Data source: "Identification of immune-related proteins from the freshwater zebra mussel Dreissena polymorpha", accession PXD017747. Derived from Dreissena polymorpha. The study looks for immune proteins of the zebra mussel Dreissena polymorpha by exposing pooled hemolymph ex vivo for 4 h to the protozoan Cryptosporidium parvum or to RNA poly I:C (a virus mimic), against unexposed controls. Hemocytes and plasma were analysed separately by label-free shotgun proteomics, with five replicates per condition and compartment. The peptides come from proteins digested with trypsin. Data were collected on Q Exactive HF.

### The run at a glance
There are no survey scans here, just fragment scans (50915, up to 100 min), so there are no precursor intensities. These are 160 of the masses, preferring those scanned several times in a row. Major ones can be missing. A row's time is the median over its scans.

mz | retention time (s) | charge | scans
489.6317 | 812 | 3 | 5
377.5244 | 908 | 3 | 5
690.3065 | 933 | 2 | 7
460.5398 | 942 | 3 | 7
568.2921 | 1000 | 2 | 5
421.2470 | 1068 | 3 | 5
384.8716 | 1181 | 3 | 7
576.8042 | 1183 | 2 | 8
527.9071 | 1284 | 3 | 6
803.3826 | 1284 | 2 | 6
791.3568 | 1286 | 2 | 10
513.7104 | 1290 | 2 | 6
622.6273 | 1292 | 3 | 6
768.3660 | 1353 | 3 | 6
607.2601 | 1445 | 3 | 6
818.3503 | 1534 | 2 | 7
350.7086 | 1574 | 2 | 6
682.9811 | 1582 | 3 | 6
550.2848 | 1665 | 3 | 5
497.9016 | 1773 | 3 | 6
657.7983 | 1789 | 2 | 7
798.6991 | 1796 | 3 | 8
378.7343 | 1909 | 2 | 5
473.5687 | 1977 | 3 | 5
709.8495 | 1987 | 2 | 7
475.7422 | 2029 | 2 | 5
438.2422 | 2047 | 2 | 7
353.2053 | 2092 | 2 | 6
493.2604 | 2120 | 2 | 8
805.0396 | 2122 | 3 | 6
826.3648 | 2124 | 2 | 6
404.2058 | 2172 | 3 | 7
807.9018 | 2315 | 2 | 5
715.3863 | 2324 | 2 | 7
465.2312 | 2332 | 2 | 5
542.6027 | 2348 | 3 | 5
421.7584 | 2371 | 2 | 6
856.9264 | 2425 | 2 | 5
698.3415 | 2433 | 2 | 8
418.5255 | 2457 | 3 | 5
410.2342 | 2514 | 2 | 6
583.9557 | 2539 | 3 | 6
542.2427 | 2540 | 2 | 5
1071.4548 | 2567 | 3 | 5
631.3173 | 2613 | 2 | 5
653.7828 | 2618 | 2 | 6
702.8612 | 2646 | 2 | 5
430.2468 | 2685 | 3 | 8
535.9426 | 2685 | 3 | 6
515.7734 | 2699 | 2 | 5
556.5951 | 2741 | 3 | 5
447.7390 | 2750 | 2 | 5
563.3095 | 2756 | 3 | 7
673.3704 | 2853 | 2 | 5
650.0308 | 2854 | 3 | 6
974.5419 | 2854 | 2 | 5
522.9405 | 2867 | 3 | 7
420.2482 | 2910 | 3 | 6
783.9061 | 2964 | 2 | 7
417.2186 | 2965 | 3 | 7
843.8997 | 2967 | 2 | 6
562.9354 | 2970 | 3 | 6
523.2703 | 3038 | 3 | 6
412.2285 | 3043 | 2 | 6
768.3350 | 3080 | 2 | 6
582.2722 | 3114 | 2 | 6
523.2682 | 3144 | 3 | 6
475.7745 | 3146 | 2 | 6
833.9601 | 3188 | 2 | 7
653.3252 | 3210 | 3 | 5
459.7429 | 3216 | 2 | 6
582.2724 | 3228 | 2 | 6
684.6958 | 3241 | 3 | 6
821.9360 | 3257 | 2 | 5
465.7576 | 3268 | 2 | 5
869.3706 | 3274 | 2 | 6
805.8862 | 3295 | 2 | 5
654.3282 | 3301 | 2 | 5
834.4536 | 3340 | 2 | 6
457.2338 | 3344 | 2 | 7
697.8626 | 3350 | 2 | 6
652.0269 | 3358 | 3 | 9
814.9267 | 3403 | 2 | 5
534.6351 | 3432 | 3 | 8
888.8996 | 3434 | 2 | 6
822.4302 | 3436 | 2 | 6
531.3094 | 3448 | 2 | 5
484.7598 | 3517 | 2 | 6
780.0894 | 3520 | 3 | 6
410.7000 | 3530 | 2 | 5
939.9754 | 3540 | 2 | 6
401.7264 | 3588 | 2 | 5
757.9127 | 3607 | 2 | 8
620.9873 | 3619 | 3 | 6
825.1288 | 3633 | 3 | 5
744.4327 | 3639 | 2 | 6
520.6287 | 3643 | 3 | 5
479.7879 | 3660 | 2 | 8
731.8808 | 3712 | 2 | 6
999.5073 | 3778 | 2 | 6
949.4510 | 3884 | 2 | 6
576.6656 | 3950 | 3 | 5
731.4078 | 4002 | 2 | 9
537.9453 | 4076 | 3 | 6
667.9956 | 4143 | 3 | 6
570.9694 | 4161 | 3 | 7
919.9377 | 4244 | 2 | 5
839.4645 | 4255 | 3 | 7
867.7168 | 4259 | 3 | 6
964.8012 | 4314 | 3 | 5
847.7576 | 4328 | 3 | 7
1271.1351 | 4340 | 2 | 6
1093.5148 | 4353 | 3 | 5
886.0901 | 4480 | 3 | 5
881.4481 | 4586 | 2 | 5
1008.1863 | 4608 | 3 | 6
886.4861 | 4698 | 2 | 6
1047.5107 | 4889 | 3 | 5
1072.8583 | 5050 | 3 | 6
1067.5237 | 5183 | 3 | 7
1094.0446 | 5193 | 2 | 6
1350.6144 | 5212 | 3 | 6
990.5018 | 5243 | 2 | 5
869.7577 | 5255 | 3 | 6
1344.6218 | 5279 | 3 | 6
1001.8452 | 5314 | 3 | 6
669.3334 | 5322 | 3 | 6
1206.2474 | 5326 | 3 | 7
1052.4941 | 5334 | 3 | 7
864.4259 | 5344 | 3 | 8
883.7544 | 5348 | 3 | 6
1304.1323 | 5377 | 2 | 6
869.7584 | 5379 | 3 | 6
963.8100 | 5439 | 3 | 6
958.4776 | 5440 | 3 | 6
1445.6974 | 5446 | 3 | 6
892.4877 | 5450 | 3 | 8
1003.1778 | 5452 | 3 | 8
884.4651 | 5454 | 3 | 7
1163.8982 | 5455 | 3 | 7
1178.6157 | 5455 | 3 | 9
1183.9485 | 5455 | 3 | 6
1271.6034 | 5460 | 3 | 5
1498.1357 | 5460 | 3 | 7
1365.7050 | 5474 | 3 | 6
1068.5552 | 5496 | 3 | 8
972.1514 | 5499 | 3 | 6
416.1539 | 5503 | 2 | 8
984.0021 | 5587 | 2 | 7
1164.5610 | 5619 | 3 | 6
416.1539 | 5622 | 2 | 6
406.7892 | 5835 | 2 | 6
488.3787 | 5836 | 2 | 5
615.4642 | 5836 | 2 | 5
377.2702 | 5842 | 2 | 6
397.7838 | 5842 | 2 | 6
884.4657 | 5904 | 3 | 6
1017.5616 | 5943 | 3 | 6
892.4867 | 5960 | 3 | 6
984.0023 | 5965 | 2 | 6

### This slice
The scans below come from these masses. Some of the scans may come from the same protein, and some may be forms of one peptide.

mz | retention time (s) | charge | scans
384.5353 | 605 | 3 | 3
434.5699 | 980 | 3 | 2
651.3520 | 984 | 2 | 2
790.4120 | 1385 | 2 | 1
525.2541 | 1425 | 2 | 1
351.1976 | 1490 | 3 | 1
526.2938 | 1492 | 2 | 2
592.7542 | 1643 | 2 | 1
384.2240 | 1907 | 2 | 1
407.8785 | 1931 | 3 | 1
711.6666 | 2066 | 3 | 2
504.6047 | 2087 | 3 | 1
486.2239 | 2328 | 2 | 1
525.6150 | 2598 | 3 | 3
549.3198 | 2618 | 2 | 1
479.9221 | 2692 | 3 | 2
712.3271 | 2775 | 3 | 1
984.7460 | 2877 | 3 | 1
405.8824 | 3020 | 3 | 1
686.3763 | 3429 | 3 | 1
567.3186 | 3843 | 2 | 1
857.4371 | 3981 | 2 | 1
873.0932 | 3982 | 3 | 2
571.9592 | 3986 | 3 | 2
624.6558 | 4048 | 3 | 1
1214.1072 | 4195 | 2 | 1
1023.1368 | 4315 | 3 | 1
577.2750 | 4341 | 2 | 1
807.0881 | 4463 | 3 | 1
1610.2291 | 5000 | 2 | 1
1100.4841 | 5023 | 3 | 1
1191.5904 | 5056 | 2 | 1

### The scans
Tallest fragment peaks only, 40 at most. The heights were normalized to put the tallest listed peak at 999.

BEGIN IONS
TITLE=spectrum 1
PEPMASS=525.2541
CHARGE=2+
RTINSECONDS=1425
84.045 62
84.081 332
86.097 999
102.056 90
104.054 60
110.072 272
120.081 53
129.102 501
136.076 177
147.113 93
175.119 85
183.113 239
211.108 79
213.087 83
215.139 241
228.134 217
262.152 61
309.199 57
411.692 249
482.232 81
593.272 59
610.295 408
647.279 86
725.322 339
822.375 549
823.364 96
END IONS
Peptide call: LNPDQGYSR
Match probability: 0.99
Assigned peaks: y1 at 175.119; y2 at 262.152; y4 at 482.232; y5 at 610.295; y6 at 725.322; y7 at 822.375; y7(2+) at 411.692; b2 at 228.134; y5-NH3 at 593.272; b2-NH3 at 211.108; int. PD at 213.087; Imm-Q-NH3 at 84.045; Imm-L/I at 86.097; Imm-Y at 136.076

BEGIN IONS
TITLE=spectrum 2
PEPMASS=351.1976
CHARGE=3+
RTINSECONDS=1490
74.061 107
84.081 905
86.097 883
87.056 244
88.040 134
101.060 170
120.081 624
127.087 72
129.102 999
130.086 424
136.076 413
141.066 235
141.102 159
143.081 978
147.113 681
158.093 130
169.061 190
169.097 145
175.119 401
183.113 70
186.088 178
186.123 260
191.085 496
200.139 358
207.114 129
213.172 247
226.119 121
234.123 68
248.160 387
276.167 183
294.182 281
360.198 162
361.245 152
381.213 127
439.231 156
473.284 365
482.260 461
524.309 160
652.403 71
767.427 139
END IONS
Peptide call: ANVDKYITK
Match probability: 0.99
Assigned peaks: y1 at 147.113; y1(2+) at 74.061; y2 at 248.160; y3 at 361.245; y4 at 524.309; y5 at 652.403; y6 at 767.427; b2 at 186.088; y1-H2O at 129.102; y1-NH3 at 130.086; y8-NH3(2+) at 482.260; b2-NH3 at 169.061; a2 at 158.093; Imm-K-NH3 at 84.081; Imm-L/I at 86.097; Imm-N at 87.056; Imm-D at 88.040; Imm-Y at 136.076

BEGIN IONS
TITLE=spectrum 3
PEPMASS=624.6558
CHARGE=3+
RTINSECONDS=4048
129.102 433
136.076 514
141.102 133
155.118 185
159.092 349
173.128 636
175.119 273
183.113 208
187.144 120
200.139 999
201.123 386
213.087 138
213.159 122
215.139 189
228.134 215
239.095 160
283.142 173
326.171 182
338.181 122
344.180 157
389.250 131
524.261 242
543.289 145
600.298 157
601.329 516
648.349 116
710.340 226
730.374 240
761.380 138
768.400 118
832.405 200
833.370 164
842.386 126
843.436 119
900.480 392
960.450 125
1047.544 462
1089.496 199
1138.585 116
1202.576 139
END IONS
Peptide call: NIETIVLEQAAM(ox)SATHK
Match probability: 0.90
Assigned peaks: y5 at 543.289; y8 at 832.405; y9 at 960.450; y10 at 1089.496; y11 at 1202.576; b2 at 228.134; y1-H2O at 129.102; y8-CH4SO at 768.400; y11-CH4SO at 1138.585; a2 at 200.139; int. IET-H2O at 326.171; int. IET at 344.180
Probably mixed in: TVFGIEPDLTR (2+), giving y1 at 175.119; b2 at 201.123; y3 at 389.250; y5 at 601.329; y6 at 730.374; y8 at 900.480; y9 at 1047.544

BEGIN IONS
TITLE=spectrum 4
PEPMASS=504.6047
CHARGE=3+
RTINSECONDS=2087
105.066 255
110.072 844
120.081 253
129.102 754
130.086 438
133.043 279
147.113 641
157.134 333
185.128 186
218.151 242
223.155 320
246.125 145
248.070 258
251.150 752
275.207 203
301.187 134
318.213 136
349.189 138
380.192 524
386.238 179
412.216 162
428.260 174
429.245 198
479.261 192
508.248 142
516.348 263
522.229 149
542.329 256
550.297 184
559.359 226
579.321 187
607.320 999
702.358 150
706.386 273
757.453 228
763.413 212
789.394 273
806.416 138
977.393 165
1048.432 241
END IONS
Peptide call: LHEVAGVSC(cam)LQK(carb)K
Match probability: 0.90
Assigned peaks: y1 at 147.113; y2 at 318.213; y4 at 559.359; y6 at 806.416; b2 at 251.150; b3 at 380.192; b4 at 479.261; b5 at 550.297; b6 at 607.320; b7 at 706.386; y1-H2O at 129.102; y1-NH3 at 130.086; y2-NH3 at 301.187; y3-H2O at 428.260; y3-NH3 at 429.245; y4-NH3 at 542.329; y5-NH3 at 702.358; y6-NH3 at 789.394; a2 at 223.155; a6 at 579.321; int. SC(cam) at 248.070; Imm-H at 110.072; Imm-C(cam) at 133.043

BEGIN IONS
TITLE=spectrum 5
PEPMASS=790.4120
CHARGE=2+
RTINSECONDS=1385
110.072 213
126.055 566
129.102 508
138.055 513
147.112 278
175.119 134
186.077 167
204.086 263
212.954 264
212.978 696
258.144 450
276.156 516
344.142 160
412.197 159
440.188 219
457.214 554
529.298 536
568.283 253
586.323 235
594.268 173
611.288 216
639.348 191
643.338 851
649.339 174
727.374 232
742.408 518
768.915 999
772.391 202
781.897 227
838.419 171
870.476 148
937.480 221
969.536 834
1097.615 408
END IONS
Peptide call: not identified

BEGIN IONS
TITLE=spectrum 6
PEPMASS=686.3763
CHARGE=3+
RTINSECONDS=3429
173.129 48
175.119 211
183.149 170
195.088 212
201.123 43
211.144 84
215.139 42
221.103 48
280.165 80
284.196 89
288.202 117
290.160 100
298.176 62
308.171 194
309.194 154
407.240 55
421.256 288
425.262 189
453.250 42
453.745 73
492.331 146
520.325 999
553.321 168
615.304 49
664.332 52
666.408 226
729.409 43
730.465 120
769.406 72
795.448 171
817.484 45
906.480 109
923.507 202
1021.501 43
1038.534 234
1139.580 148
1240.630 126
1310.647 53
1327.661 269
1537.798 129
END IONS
Peptide call: HGLLVPISTTDQELQHIR
Match probability: 0.99
Assigned peaks: y1 at 175.119; y2 at 288.202; y3 at 425.262; y4 at 553.321; y5 at 666.408; y6 at 795.448; y7 at 923.507; y8 at 1038.534; y9 at 1139.580; y10 at 1240.630; y11 at 1327.661; y11(2+) at 664.332; y13 at 1537.798; y13(2+) at 769.406; b2 at 195.088; b3 at 308.171; b4 at 421.256; b5 at 520.325; b6(2+) at 309.194; b7 at 730.465; y7-NH3 at 906.480; y7-H2O(2+) at 453.250; y7-NH3(2+) at 453.745; y8-NH3 at 1021.501; b3-H2O at 290.160; a5 at 492.331; int. IS-CO at 173.129; int. PI-CO at 183.149; int. IS at 201.123; int. PI at 211.144; int. PIS-H2O at 280.165; int. GLL at 284.196; int. PIS at 298.176

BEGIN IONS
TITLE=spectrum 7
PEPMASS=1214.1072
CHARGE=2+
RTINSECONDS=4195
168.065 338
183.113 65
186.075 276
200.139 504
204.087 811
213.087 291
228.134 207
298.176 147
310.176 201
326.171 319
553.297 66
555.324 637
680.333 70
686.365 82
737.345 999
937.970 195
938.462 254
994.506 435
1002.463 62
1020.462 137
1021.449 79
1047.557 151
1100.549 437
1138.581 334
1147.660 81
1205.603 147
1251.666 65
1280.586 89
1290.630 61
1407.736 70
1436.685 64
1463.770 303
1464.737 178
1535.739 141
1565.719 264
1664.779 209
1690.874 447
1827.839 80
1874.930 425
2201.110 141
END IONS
Peptide call: NLPDLPLEVRPYPADGPSGEYK
Match probability: 0.90
Assigned peaks: y2 at 310.176; y6 at 680.333; y7 at 737.345; y10 at 1020.462; y12 at 1280.586; y13 at 1436.685; y14 at 1535.739; y15 at 1664.779; y17 at 1874.930; y17(2+) at 937.970; y18(2+) at 994.506; y20(2+) at 1100.549; b2 at 228.134; b5 at 553.297; b10 at 1147.660; b12 at 1407.736; b15 at 1690.874; y10-H2O at 1002.463; a2 at 200.139; precursor-NH3(2+) at 1205.603; int. PD at 213.087; int. LPD at 326.171

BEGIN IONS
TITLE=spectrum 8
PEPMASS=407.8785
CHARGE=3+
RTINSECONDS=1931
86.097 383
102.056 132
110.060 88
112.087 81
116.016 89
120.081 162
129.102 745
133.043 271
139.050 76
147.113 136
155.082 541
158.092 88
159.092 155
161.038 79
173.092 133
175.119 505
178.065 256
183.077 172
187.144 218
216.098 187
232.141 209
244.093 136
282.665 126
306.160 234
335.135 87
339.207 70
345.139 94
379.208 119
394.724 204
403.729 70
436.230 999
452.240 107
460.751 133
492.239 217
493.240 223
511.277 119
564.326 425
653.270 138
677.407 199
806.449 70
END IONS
Peptide call: EATNELKGFGR
Match probability: 0.99
Assigned peaks: y1 at 175.119; y2 at 232.141; y3 at 379.208; y4 at 436.230; y5 at 564.326; y5(2+) at 282.665; y6 at 677.407; y6(2+) at 339.207; y7 at 806.449; y7(2+) at 403.729; y8(2+) at 460.751; y9(2+) at 511.277; y1-NH3 at 158.092; y7-H2O(2+) at 394.724; y8-NH3(2+) at 452.240; b2-H2O at 183.077; a1 at 102.056; a2 at 173.092; int. TN at 216.098; int. NE at 244.093; int. TNE at 345.139; Imm-L/I at 86.097; Imm-R-NH3 at 112.087; Imm-F at 120.081

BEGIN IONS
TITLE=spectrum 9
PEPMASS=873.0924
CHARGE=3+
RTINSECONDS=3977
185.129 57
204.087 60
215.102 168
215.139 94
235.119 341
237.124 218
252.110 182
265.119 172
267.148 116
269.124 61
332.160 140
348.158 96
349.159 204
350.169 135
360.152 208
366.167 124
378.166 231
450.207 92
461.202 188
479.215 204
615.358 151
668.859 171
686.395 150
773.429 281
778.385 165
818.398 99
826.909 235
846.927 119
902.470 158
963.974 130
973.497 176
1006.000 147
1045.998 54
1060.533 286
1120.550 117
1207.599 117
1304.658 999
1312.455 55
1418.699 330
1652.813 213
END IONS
Peptide call: (ac)-ATYTQGTVTPHNPFSAESAAQQLR
Match probability: 0.99
Assigned peaks: y5 at 615.358; y6 at 686.395; y7 at 773.429; y8 at 902.470; y9 at 973.497; y10 at 1060.533; y11 at 1207.599; y12 at 1304.658; y13 at 1418.699; y14(2+) at 778.385; y15 at 1652.813; y15(2+) at 826.909; y19(2+) at 1006.000; y21(2+) at 1120.550; b2 at 215.102; b3 at 378.166; b4 at 479.215; y15-NH3(2+) at 818.398; b3-H2O at 360.152; b4-H2O at 461.202; a3 at 350.169; int. PH at 235.119; int. TY-CO at 237.124; int. HN at 252.110; int. TY at 265.119; int. PFS at 332.160; int. TYT-H2O at 348.158; int. PHN at 349.159; int. TYT at 366.167; int. TPHN at 450.207

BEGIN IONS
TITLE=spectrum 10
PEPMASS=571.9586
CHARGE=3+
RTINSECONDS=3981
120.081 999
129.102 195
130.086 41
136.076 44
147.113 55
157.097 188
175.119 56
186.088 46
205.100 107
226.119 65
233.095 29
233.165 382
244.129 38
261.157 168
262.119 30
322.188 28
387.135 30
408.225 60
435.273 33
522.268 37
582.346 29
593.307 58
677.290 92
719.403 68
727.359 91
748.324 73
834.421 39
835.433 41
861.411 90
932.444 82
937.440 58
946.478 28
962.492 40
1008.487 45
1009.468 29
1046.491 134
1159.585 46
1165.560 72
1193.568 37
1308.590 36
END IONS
Peptide call: FLFEREDALANFNK
Match probability: 0.99
Assigned peaks: y1 at 147.113; y4 at 522.268; y5 at 593.307; b2 at 261.157; b3 at 408.225; b7 at 937.440; b8 at 1008.487; b12(2+) at 727.359; y1-H2O at 129.102; y1-NH3 at 130.086; y2-NH3 at 244.129; y10-H2O at 1159.585; a2 at 233.165; int. AN at 186.088; int. NF at 262.119; Imm-F at 120.081

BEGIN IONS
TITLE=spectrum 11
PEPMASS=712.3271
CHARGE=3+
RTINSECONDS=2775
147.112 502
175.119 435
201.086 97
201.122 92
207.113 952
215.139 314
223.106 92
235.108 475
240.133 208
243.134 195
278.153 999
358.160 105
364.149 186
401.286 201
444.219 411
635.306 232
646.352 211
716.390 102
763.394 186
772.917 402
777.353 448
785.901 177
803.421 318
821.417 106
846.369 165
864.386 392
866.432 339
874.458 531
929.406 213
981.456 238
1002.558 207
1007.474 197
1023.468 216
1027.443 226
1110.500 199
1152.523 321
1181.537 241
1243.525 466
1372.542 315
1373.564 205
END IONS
Peptide call: YNDRLDSYTDEKLEDMK
Match probability: 0.99
Assigned peaks: y1 at 147.112; y2 at 278.153; y5 at 635.306; y6 at 763.394; y8 at 1007.474; b6 at 777.353; b7 at 864.386; b8 at 1027.443; b10 at 1243.525; b11 at 1372.542; b15(2+) at 929.406; b7-H2O at 846.369; b9-H2O at 1110.500; int. LED at 358.160
Probably mixed in: ELAEDGYSGVEVR (2+), giving y1 at 175.119; b2 at 243.134; y6 at 646.352; y8 at 866.432; y9 at 981.456; y11 at 1181.537

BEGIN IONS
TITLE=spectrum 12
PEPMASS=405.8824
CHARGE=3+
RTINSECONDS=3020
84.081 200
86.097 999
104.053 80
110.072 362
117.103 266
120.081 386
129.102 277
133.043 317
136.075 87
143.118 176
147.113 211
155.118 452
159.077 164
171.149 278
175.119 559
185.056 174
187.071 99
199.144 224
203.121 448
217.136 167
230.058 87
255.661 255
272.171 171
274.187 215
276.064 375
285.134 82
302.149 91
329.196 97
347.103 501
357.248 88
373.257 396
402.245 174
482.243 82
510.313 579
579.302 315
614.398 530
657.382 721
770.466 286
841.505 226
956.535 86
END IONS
Peptide call: VC(cam)DALFHVVR
Match probability: 0.99
Assigned peaks: y1 at 175.119; y2 at 274.187; y3 at 373.257; y4 at 510.313; y4(2+) at 255.661; y5 at 657.382; y5(2+) at 329.196; y6 at 770.466; y7 at 841.505; y8 at 956.535; int. DA-CO at 159.077; int. VV-CO at 171.149; int. DA at 187.071; int. VV at 199.144; int. C(cam)D at 276.064; int. FH at 285.134; int. C(cam)DA at 347.103; Imm-L/I at 86.097; Imm-H at 110.072; Imm-F at 120.081; Imm-C(cam) at 133.043

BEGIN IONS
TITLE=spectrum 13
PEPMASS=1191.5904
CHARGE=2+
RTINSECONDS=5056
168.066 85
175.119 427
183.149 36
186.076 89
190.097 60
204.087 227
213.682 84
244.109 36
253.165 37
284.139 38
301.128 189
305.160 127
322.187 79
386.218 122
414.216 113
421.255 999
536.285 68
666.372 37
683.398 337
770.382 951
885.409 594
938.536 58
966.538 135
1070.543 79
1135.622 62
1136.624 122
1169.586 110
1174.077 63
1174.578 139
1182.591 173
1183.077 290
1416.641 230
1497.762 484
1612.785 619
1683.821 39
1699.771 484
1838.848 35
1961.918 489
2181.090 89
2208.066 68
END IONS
Peptide call: GWGIIRPWPFTADDAYDVFR
Match probability: 0.75
Assigned peaks: y1 at 175.119; y2 at 322.187; y3 at 421.255; y4 at 536.285; y6 at 770.382; y7 at 885.409; y12 at 1416.641; y14 at 1699.771; b2 at 244.109; b3 at 301.128; b4 at 414.216; b6 at 683.398; b8 at 966.538; b13 at 1497.762; b14 at 1612.785; b15 at 1683.821; b17 at 1961.918; b19 at 2208.066; y2-NH3 at 305.160; y15-NH3 at 1838.848; b6-NH3 at 666.372; a4 at 386.218; a8 at 938.536; precursor-H2O(2+) at 1182.591; precursor-NH3(2+) at 1183.077; int. PW at 284.139

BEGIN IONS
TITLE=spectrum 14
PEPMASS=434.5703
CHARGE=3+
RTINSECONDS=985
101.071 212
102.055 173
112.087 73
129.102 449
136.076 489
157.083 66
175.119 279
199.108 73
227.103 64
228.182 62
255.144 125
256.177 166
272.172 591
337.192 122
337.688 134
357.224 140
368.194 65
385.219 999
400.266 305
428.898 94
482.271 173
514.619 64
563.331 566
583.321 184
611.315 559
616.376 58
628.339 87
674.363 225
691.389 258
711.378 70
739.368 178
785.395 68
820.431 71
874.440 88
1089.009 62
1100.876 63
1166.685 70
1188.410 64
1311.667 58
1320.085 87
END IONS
Peptide call: RVEPEQYKPR
Match probability: 0.99
Assigned peaks: y1 at 175.119; y2 at 272.172; y3 at 400.266; y4 at 563.331; y5 at 691.389; y6 at 820.431; b2 at 256.177; b3 at 385.219; b4 at 482.271; b5 at 611.315; b6 at 739.368; y2-NH3 at 255.144; y5-NH3 at 674.363; y5-NH3(2+) at 337.688; b3-NH3 at 368.194; a2 at 228.182; a3 at 357.224; a5 at 583.321; a6 at 711.378; precursor-NH3(3+) at 428.898; int. EP-CO at 199.108; int. EP at 227.103; Imm-Q at 101.071; Imm-E at 102.055; Imm-R-NH3 at 112.087; Imm-Y at 136.076

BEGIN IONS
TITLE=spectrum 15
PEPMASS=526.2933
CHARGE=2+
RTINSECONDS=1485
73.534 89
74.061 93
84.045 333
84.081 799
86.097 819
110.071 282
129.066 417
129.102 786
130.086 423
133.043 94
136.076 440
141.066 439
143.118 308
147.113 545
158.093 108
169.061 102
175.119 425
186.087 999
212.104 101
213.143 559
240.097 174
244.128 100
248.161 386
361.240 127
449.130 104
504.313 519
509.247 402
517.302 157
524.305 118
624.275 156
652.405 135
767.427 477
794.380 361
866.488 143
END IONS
Same neutral mass as scan 2, at another charge and at about the same time. Shared peaks include that scan's b2, y1, y2, y3, y4, y5 and y6.
Peptide call: ANVDKYITK
Match probability: 0.99
Assigned peaks: y1 at 147.113; y2 at 248.161; y3 at 361.240; y4 at 524.305; y5 at 652.405; y6 at 767.427; y7 at 866.488; b2 at 186.087; y1-H2O at 129.102; y1-NH3 at 130.086; b2-NH3 at 169.061; a2 at 158.093; int. DK at 244.128; Imm-T at 74.061; Imm-K-NH3 at 84.081; Imm-L/I at 86.097; Imm-Y at 136.076

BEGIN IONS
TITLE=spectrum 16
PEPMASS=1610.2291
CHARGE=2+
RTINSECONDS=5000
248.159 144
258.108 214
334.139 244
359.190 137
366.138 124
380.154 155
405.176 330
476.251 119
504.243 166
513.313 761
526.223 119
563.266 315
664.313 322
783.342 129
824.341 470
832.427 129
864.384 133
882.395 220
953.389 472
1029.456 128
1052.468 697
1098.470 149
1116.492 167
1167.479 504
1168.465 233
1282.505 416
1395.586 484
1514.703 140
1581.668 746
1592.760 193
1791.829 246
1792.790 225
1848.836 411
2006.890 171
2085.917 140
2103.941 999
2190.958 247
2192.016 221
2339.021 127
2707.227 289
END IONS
Peptide call: FGEAVTGGYFSPGTGPIWLDDVEC(cam)TGEETK
Match probability: 0.99
Assigned peaks: y2 at 248.159; y5 at 563.266; y6 at 664.313; y7 at 824.341; y8 at 953.389; y10 at 1167.479; y11 at 1282.505; y12 at 1395.586; y13 at 1581.668; y16 at 1848.836; y18 at 2006.890; y19 at 2103.941; y20 at 2190.958; b3 at 334.139; b4 at 405.176; b5 at 504.243; b9 at 882.395; b10 at 1029.456; b11 at 1116.492; y3-H2O at 359.190; y19-H2O at 2085.917; b9-H2O at 864.384; a5 at 476.251; int. GEA at 258.108

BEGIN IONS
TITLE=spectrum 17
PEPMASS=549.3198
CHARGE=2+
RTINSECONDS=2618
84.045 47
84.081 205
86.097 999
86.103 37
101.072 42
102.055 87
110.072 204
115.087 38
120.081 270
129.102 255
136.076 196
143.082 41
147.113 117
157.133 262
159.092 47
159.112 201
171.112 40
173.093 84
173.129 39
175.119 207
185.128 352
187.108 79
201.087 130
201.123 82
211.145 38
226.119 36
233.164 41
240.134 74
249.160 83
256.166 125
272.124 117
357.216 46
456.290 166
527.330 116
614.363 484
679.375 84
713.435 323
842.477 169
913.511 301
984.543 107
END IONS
Peptide call: IAAEVSAPLAR
Match probability: 0.99
Assigned peaks: y1 at 175.119; y4 at 456.290; y5 at 527.330; y6 at 614.363; y7 at 713.435; y7(2+) at 357.216; y8 at 842.477; y9 at 913.511; y10 at 984.543; b2 at 185.128; b3 at 256.166; a2 at 157.133; int. AA-CO at 115.087; int. AA at 143.082; int. VS-CO at 159.112; int. AE-CO at 173.093; int. VS at 187.108; int. AE at 201.087; int. PL at 211.145; int. AAE at 272.124; Imm-E-H2O at 84.045; Imm-L/I at 86.097; Imm-E at 102.055

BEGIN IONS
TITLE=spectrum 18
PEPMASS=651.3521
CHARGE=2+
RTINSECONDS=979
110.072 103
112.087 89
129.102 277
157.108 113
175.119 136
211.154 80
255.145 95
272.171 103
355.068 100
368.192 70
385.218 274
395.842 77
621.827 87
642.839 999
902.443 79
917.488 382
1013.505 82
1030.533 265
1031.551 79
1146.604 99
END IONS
The same neutral mass as scan 14, in a different charge state and at about the same time. Recurring here: that scan's b3, y1 and y2.
Peptide call: RVEPEQYKPR
Match probability: 0.90
Assigned peaks: y1 at 175.119; y2 at 272.171; y7 at 917.488; b3 at 385.218; b7 at 902.443; b8 at 1030.533; y1-H2O at 157.108; y2-NH3 at 255.145; b3-NH3 at 368.192; b8-NH3 at 1013.505; precursor-NH3(2+) at 642.839; Imm-R-NH3 at 112.087

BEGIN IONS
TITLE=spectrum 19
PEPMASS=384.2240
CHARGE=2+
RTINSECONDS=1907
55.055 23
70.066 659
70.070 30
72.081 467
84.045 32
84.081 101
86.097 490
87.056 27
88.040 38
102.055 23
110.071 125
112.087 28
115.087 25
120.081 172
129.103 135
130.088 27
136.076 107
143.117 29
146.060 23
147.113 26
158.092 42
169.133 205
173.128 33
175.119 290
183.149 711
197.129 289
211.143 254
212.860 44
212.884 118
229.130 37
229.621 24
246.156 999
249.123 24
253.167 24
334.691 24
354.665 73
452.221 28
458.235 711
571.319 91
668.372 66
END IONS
Peptide call: VPIPDAR
Match probability: 0.95
Assigned peaks: y1 at 175.119; y2 at 246.156; y4 at 458.235; y4(2+) at 229.621; y5 at 571.319; y6 at 668.372; y6(2+) at 334.691; b2 at 197.129; y1-NH3 at 158.092; y2-NH3 at 229.130; a2 at 169.133; int. PI-CO at 183.149; int. PI at 211.143; Imm-P at 70.066; Imm-V at 72.081; Imm-L/I at 86.097; Imm-D at 88.040; Imm-R-NH3 at 112.087

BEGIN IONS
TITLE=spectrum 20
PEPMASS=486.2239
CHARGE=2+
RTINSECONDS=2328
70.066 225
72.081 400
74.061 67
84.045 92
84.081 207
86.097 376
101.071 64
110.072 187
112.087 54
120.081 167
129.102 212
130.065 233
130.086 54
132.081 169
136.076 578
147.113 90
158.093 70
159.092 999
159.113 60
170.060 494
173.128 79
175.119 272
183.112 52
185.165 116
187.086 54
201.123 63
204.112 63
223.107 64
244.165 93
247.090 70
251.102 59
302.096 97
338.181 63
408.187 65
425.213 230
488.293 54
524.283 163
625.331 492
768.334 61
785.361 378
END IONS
Peptide call: WC(cam)TVSYR
Match probability: 0.99
Assigned peaks: y1 at 175.119; y2 at 338.181; y3 at 425.213; y4 at 524.283; y5 at 625.331; y6 at 785.361; y1-NH3 at 158.093; y3-NH3 at 408.187; y6-NH3 at 768.334; int. TV-CO at 173.128; int. TV-H2O at 183.112; int. TV at 201.123; int. SY-CO at 223.107; int. SY at 251.102; Imm-V at 72.081; Imm-T at 74.061; Imm-R-NH3 at 112.087; Imm-Y at 136.076; Imm-W at 159.092

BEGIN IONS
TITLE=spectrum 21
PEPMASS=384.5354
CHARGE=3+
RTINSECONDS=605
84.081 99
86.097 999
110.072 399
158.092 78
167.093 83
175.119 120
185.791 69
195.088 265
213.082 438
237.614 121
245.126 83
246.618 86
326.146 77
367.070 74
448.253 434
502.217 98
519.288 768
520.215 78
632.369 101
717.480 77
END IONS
Peptide call: GHTSHIASVSR
Match probability: 0.99
Assigned peaks: y1 at 175.119; y4 at 448.253; y5 at 519.288; y6 at 632.369; b2 at 195.088; y1-NH3 at 158.092; y2-NH3 at 245.126; b5-H2O at 502.217; a2 at 167.093; int. HTS at 326.146; Imm-L/I at 86.097; Imm-H at 110.072

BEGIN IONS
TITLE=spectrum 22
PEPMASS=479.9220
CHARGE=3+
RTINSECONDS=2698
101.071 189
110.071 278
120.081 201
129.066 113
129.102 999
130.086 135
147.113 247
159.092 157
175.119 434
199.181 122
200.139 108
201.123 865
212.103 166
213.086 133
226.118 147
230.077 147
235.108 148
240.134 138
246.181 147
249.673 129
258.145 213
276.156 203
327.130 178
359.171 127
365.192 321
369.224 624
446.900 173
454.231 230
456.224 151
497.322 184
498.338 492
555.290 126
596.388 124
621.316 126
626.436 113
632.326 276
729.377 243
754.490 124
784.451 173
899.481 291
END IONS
Peptide call: VPDNIDGMVKPPR
Match probability: 0.99
Assigned peaks: y1 at 175.119; y3 at 369.224; y4 at 497.322; y5 at 596.388; y7 at 784.451; y8 at 899.481; y11(2+) at 621.316; y12(3+) at 446.900; b12(2+) at 632.326; y10-NH3(2+) at 555.290; int. PDN at 327.130

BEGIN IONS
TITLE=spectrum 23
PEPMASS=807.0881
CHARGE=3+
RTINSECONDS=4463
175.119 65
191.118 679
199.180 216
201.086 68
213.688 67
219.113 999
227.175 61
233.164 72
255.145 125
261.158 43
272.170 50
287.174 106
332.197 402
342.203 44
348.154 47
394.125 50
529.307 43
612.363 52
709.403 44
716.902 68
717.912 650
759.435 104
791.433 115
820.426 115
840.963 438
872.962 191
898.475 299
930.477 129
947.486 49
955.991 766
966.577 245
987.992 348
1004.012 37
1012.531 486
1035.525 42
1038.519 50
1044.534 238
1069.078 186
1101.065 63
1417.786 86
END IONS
Peptide call: AFLIDDYM(ox)PNTRPGLGIGSLPR
Match probability: 0.99
Assigned peaks: y1 at 175.119; y2 at 272.170; y5 at 529.307; y10 at 966.577; y12(2+) at 612.363; y14(2+) at 717.912; y15(2+) at 791.433; y16(2+) at 872.962; y17(2+) at 930.477; y18(2+) at 987.992; y19(2+) at 1044.534; y20(2+) at 1101.065; b2 at 219.113; b3 at 332.197; y2-NH3 at 255.145; y14-NH3 at 1417.786; y14-NH3(2+) at 709.403; y15-CH4SO(2+) at 759.435; y16-CH4SO(2+) at 840.963; y17-CH4SO(2+) at 898.475; y18-CH4SO(2+) at 955.991; y19-CH4SO(2+) at 1012.531; y19-H2O(2+) at 1035.525; y20-CH4SO(2+) at 1069.078; a2 at 191.118; int. LI-CO at 199.180; int. LI at 227.175; int. FL-CO at 233.164; int. FL at 261.158; int. LID at 342.203; int. DDY at 394.125

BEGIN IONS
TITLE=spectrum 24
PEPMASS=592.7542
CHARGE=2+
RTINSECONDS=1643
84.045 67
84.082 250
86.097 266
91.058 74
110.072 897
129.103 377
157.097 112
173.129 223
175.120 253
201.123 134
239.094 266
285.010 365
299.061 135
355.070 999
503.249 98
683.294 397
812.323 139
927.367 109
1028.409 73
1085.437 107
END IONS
Peptide call: VGTDESC(cam)FNR
Match probability: 0.99
Assigned peaks: y1 at 175.120; y5 at 683.294; y7 at 927.367; y8 at 1028.409; y9 at 1085.437; b2 at 157.097; a2 at 129.103; Imm-E-H2O at 84.045

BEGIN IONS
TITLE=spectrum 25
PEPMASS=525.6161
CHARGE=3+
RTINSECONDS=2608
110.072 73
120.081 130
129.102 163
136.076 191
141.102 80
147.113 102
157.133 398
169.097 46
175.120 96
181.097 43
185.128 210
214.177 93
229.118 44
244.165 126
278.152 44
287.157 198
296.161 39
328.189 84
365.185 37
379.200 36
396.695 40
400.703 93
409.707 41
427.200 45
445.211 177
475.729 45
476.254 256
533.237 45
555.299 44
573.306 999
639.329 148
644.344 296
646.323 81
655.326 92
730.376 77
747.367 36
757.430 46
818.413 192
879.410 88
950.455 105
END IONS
Peptide call: AIIDVLASHTNHQR
Match probability: 0.98
Assigned peaks: y1 at 175.120; y5 at 655.326; y6(2+) at 396.695; y7 at 879.410; y8 at 950.455; y8(2+) at 475.729; b2 at 185.128; a2 at 157.133; Imm-H at 110.072
Probably mixed in: M(ox)QKEITALAPPTMK (3+), giving y1 at 147.113; y2 at 278.152; y3 at 379.200; y4 at 476.254; b4 at 533.237; y5 at 573.306; y6 at 644.344; b5 at 646.323; b6 at 747.367; y7 at 757.430

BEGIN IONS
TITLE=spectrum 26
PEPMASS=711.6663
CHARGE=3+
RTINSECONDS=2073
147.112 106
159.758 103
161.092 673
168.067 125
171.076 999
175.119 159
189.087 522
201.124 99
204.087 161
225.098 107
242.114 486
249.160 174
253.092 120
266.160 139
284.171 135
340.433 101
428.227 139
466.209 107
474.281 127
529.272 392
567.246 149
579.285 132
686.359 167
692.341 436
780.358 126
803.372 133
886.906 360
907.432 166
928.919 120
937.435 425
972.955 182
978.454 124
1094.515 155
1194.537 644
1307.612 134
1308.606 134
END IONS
Peptide call: TSATGGVDHLTDASQYTGSHK
Match probability: 0.99
Assigned peaks: y1 at 147.112; y2 at 284.171; y4 at 428.227; y5 at 529.272; y6 at 692.341; y8 at 907.432; y9 at 978.454; y11 at 1194.537; y12 at 1307.612; y14(2+) at 780.358; y17(2+) at 886.906; y18(2+) at 937.435; y19(2+) at 972.955; b2 at 189.087; y2-H2O at 266.160; y7-NH3 at 803.372; y18-NH3(2+) at 928.919; b2-H2O at 171.076; b3-H2O at 242.114; a2 at 161.092; int. SH at 225.098; int. DH at 253.092; y12 M+1 at 1308.606

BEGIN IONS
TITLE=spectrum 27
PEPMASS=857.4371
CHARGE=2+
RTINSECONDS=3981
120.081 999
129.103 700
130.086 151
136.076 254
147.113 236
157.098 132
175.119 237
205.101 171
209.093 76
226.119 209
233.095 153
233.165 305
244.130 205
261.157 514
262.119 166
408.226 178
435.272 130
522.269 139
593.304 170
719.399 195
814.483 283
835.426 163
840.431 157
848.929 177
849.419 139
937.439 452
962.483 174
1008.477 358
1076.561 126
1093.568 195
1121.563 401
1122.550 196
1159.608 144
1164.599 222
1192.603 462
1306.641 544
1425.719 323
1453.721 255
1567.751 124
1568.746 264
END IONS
The same neutral mass as scan 10, in a different charge state and at about the same time. Shared peaks include that scan's b2, b3, b7, b8, y1, y4 and y5.
Peptide call: FLFEREDALANFNK
Match probability: 0.99
Assigned peaks: y1 at 147.113; y4 at 522.269; y5 at 593.304; b2 at 261.157; b3 at 408.226; b7 at 937.439; b8 at 1008.477; b9 at 1121.563; b10 at 1192.603; b11 at 1306.641; b12 at 1453.721; b13 at 1567.751; y1-H2O at 129.103; y1-NH3 at 130.086; y2-NH3 at 244.130; a2 at 233.165; a9 at 1093.568; a10 at 1164.599; a12 at 1425.719; precursor-NH3(2+) at 848.929; int. NF at 262.119; Imm-F at 120.081

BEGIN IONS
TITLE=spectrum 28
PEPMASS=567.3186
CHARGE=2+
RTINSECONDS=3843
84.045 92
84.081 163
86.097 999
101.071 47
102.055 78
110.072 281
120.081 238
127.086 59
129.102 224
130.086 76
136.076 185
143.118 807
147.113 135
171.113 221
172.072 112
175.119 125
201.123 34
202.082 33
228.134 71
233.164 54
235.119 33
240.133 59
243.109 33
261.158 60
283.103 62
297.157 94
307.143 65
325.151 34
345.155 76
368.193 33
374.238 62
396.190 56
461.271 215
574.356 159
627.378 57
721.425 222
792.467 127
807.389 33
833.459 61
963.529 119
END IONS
Peptide call: GLGNAFLSNIK
Match probability: 0.99
Assigned peaks: y1 at 147.113; y3 at 374.238; y4 at 461.271; y5 at 574.356; y6 at 721.425; y7 at 792.467; y9 at 963.529; b2 at 171.113; b3 at 228.134; y1-H2O at 129.102; y1-NH3 at 130.086; b4-NH3 at 325.151; b5-NH3 at 396.190; a2 at 143.118; int. GN at 172.072; int. LS at 201.123; int. SN at 202.082; int. FL-CO at 233.164; int. GNA at 243.109; int. FL at 261.158; Imm-K-NH3 at 84.081; Imm-L/I at 86.097; Imm-F at 120.081

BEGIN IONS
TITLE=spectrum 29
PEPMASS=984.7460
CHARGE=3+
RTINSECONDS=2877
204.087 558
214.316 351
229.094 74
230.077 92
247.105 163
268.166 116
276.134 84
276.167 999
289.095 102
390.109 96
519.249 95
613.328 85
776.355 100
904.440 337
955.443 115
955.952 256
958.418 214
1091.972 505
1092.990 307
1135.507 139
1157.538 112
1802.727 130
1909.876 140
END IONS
Peptide call: DGGC(cam)QYSPGLIC(cam)YC(cam)YHDKQEGADTR picked at isotope +2
Match probability: 0.90
Assigned peaks: y2 at 276.167; y5 at 519.249; y7 at 776.355; y8 at 904.440; y14 at 1802.727; y15(2+) at 958.418; y18(2+) at 1091.972; y19(2+) at 1135.507; b3 at 230.077; b4 at 390.109; int. PGL at 268.166; int. C(cam)Q at 289.095

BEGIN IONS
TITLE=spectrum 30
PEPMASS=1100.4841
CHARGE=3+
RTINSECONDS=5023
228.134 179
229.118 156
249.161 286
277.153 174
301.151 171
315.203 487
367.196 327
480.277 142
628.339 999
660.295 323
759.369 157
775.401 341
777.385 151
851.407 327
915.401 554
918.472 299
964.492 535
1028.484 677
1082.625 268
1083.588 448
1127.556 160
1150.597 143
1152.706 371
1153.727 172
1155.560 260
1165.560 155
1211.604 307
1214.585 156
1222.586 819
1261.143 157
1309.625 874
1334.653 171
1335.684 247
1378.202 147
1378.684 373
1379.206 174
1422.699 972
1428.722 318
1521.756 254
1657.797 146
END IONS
Peptide call: YLGEWGVIC(cam)DDNWDSSDASVIC(cam)QM(ox)LGYK picked at isotope +2
Match probability: 0.85
Assigned peaks: y3 at 367.196; y4 at 480.277; y7 at 915.401; y8 at 1028.484; y9 at 1127.556; y10 at 1214.585; b2 at 277.153; b8 at 918.472; y7-CH4SO at 851.407; y8-CH4SO at 964.492; a2 at 249.161

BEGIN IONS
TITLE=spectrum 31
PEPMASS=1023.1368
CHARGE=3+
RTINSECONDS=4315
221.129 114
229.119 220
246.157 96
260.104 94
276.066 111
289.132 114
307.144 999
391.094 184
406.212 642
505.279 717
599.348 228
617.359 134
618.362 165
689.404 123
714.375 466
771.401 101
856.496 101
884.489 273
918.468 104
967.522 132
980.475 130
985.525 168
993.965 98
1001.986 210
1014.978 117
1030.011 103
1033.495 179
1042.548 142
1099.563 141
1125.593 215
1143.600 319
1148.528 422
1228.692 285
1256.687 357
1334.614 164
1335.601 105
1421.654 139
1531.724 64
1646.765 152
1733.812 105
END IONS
Peptide call: VEITRN(deam)GLTGTIC(cam)DDSWDDNDAIVVC(cam)K
Match probability: 0.98
Assigned peaks: y2 at 307.144; y3 at 406.212; y4 at 505.279; y5 at 618.362; y6 at 689.404; y8 at 918.468; y9 at 1033.495; y10 at 1148.528; y11 at 1334.614; y12 at 1421.654; b2 at 229.119; b5 at 599.348; b6 at 714.375; b7 at 771.401; b8 at 884.489; b9 at 985.525; b10 at 1042.548; b11 at 1143.600; b12 at 1256.687; b14 at 1531.724; b15 at 1646.765; b16 at 1733.812; y2-H2O at 289.132; b9-H2O at 967.522; b11-H2O at 1125.593; a12 at 1228.692; int. VC(cam) at 260.104; int. C(cam)D at 276.066; int. C(cam)DD at 391.094

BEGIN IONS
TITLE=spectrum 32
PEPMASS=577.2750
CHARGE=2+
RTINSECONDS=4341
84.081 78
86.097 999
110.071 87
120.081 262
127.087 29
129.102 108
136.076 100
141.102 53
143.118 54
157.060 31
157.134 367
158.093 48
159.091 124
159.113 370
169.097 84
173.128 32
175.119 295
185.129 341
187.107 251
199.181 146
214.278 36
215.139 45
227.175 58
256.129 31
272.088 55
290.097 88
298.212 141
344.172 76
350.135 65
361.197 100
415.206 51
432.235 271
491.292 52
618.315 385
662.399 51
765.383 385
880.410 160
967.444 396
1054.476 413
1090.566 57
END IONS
Peptide call: VSSDFWAWR
Match probability: 0.99
Assigned peaks: y1 at 175.119; y2 at 361.197; y3 at 432.235; y4 at 618.315; y5 at 765.383; y6 at 880.410; y7 at 967.444; y8 at 1054.476; b2 at 187.107; y1-NH3 at 158.093; y2-NH3 at 344.172; y3-NH3 at 415.206; b2-H2O at 169.097; b3-H2O at 256.129; a2 at 159.113; int. SSD-H2O at 272.088; int. SSD at 290.097; int. SDF at 350.135; Imm-F at 120.081; Imm-W at 159.091

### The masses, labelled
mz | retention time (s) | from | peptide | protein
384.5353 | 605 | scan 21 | GHTSHIASVSR | Uncharacterized protein (A0A9D4N5A3)
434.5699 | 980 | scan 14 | RVEPEQYKPR | Actin-modulator (A0A9D4RVD9)
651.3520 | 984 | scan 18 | RVEPEQYKPR | Actin-modulator (A0A9D4RVD9)
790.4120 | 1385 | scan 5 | unassigned | -
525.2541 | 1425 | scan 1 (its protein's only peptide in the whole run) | LNPDQGYSR | BPTI/Kunitz inhibitor domain-containing protein (A0A9D4QVF3) (rests on one peptide)
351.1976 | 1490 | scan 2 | ANVDKYITK | Tubulin polymerization-promoting protein family member 3 (A0A9D4MAK8)
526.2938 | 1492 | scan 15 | ANVDKYITK | Tubulin polymerization-promoting protein family member 3 (A0A9D4MAK8)
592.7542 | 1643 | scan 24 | VGTDESC(cam)FNR | Annexin (A0A9D4HQH4)
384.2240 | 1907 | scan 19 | VPIPDAR | Obg-like ATPase 1 (A0A9D4H1F8)
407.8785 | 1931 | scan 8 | EATNELKGFGR | Protein disulfide-isomerase (A0A9D4QRL5)
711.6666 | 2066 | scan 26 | TSATGGVDHLTDASQYTGSHK | Tubulin polymerization-promoting protein family member 3 (A0A9D4MAK8)
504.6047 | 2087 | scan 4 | LHEVAGVSC(cam)LQK(carb)K | SRCR domain-containing protein (A0A9D4LTW9)
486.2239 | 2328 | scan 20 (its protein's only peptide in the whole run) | WC(cam)TVSYR | Uncharacterized protein (A0A9D4IRL3) (rests on one peptide)
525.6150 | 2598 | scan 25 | AIIDVLASHTNHQR | Annexin (A0A9D4HQH4)
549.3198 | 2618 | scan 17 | IAAEVSAPLAR | Band 7 domain-containing protein (A0A9D4RZP2)
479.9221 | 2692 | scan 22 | VPDNIDGMVKPPR | Uncharacterized protein (A0A9D4N5A3)
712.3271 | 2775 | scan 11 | YNDRLDSYTDEKLEDMK | Uncharacterized protein (A0A9D4N5A3)
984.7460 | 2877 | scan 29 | DGGC(cam)QYSPGLIC(cam)YC(cam)YHDKQEGADTR picked at isotope +2 | VWFC domain-containing protein (A0A9D4CCS6)
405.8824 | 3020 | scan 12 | VC(cam)DALFHVVR | Obg-like ATPase 1 (A0A9D4H1F8)
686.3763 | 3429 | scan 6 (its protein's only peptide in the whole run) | HGLLVPISTTDQELQHIR | EIF6 (rests on one peptide)
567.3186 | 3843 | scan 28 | GLGNAFLSNIK | Obg-like ATPase 1 (A0A9D4H1F8)
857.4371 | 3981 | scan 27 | FLFEREDALANFNK | Uncharacterized protein (A0A9D4N5A3)
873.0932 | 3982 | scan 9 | (ac)-ATYTQGTVTPHNPFSAESAAQQLR | Annexin (A0A9D4HQH4)
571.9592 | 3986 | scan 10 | FLFEREDALANFNK | Uncharacterized protein (A0A9D4N5A3)
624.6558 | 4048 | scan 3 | NIETIVLEQAAM(ox)SATHK | Actin-modulator (A0A9D4RVD9)
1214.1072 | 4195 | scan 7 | NLPDLPLEVRPYPADGPSGEYK | Uncharacterized protein (A0A9D4N5A3)
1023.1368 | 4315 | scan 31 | VEITRN(deam)GLTGTIC(cam)DDSWDDNDAIVVC(cam)K | SRCR domain-containing protein (A0A9D4LTW9)
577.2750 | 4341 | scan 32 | VSSDFWAWR | Uncharacterized protein (A0A9D4N5A3)
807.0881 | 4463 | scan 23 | AFLIDDYM(ox)PNTRPGLGIGSLPR | Uncharacterized protein (A0A9D4N5A3)
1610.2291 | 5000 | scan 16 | FGEAVTGGYFSPGTGPIWLDDVEC(cam)TGEETK | SRCR domain-containing protein (A0A9D4LTW9)
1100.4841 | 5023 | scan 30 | YLGEWGVIC(cam)DDNWDSSDASVIC(cam)QM(ox)LGYK picked at isotope +2 | SRCR domain-containing protein (A0A9D4LTW9)
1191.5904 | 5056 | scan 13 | GWGIIRPWPFTADDAYDVFR (uncertain) | -

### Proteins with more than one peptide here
- Scans 2, 15 and 26: 2 peptides of Tubulin polymerization-promoting protein family member 3 (DPMN_035444, A0A9D4MAK8). These scans cover residues 74-82 and 127-147 of its 184 residues.
- Scans 3, 14 and 18: 2 peptides of Actin-modulator (DPMN_004108, A0A9D4RVD9). These scans cover residues 209-218 and 285-301 of its 419 residues.
- Scans 4, 16, 30 and 31: 4 peptides of SRCR domain-containing protein (DPMN_026702, A0A9D4LTW9). These scans cover residues 63-90, 138-150, 212-238 and 244-273 of its 406 residues.
- Scans 7, 10, 11, 21, 22, 23, 27 and 32: 7 peptides of Uncharacterized protein (DPMN_012308, A0A9D4N5A3). These scans cover residues 42-50, 66-82, 186-209, 253-274, 339-352 and 368-389 of its 451 residues.
- Scans 9, 24 and 25: 3 peptides of Annexin (DPMN_055249, A0A9D4HQH4). These scans cover residues 2-25, 37-50 and 187-196 of its 319 residues.
- Scans 12, 19 and 28: 3 peptides of Obg-like ATPase 1 (DPMN_128752, A0A9D4H1F8). These scans cover residues 64-70 and 105-125 of its 398 residues.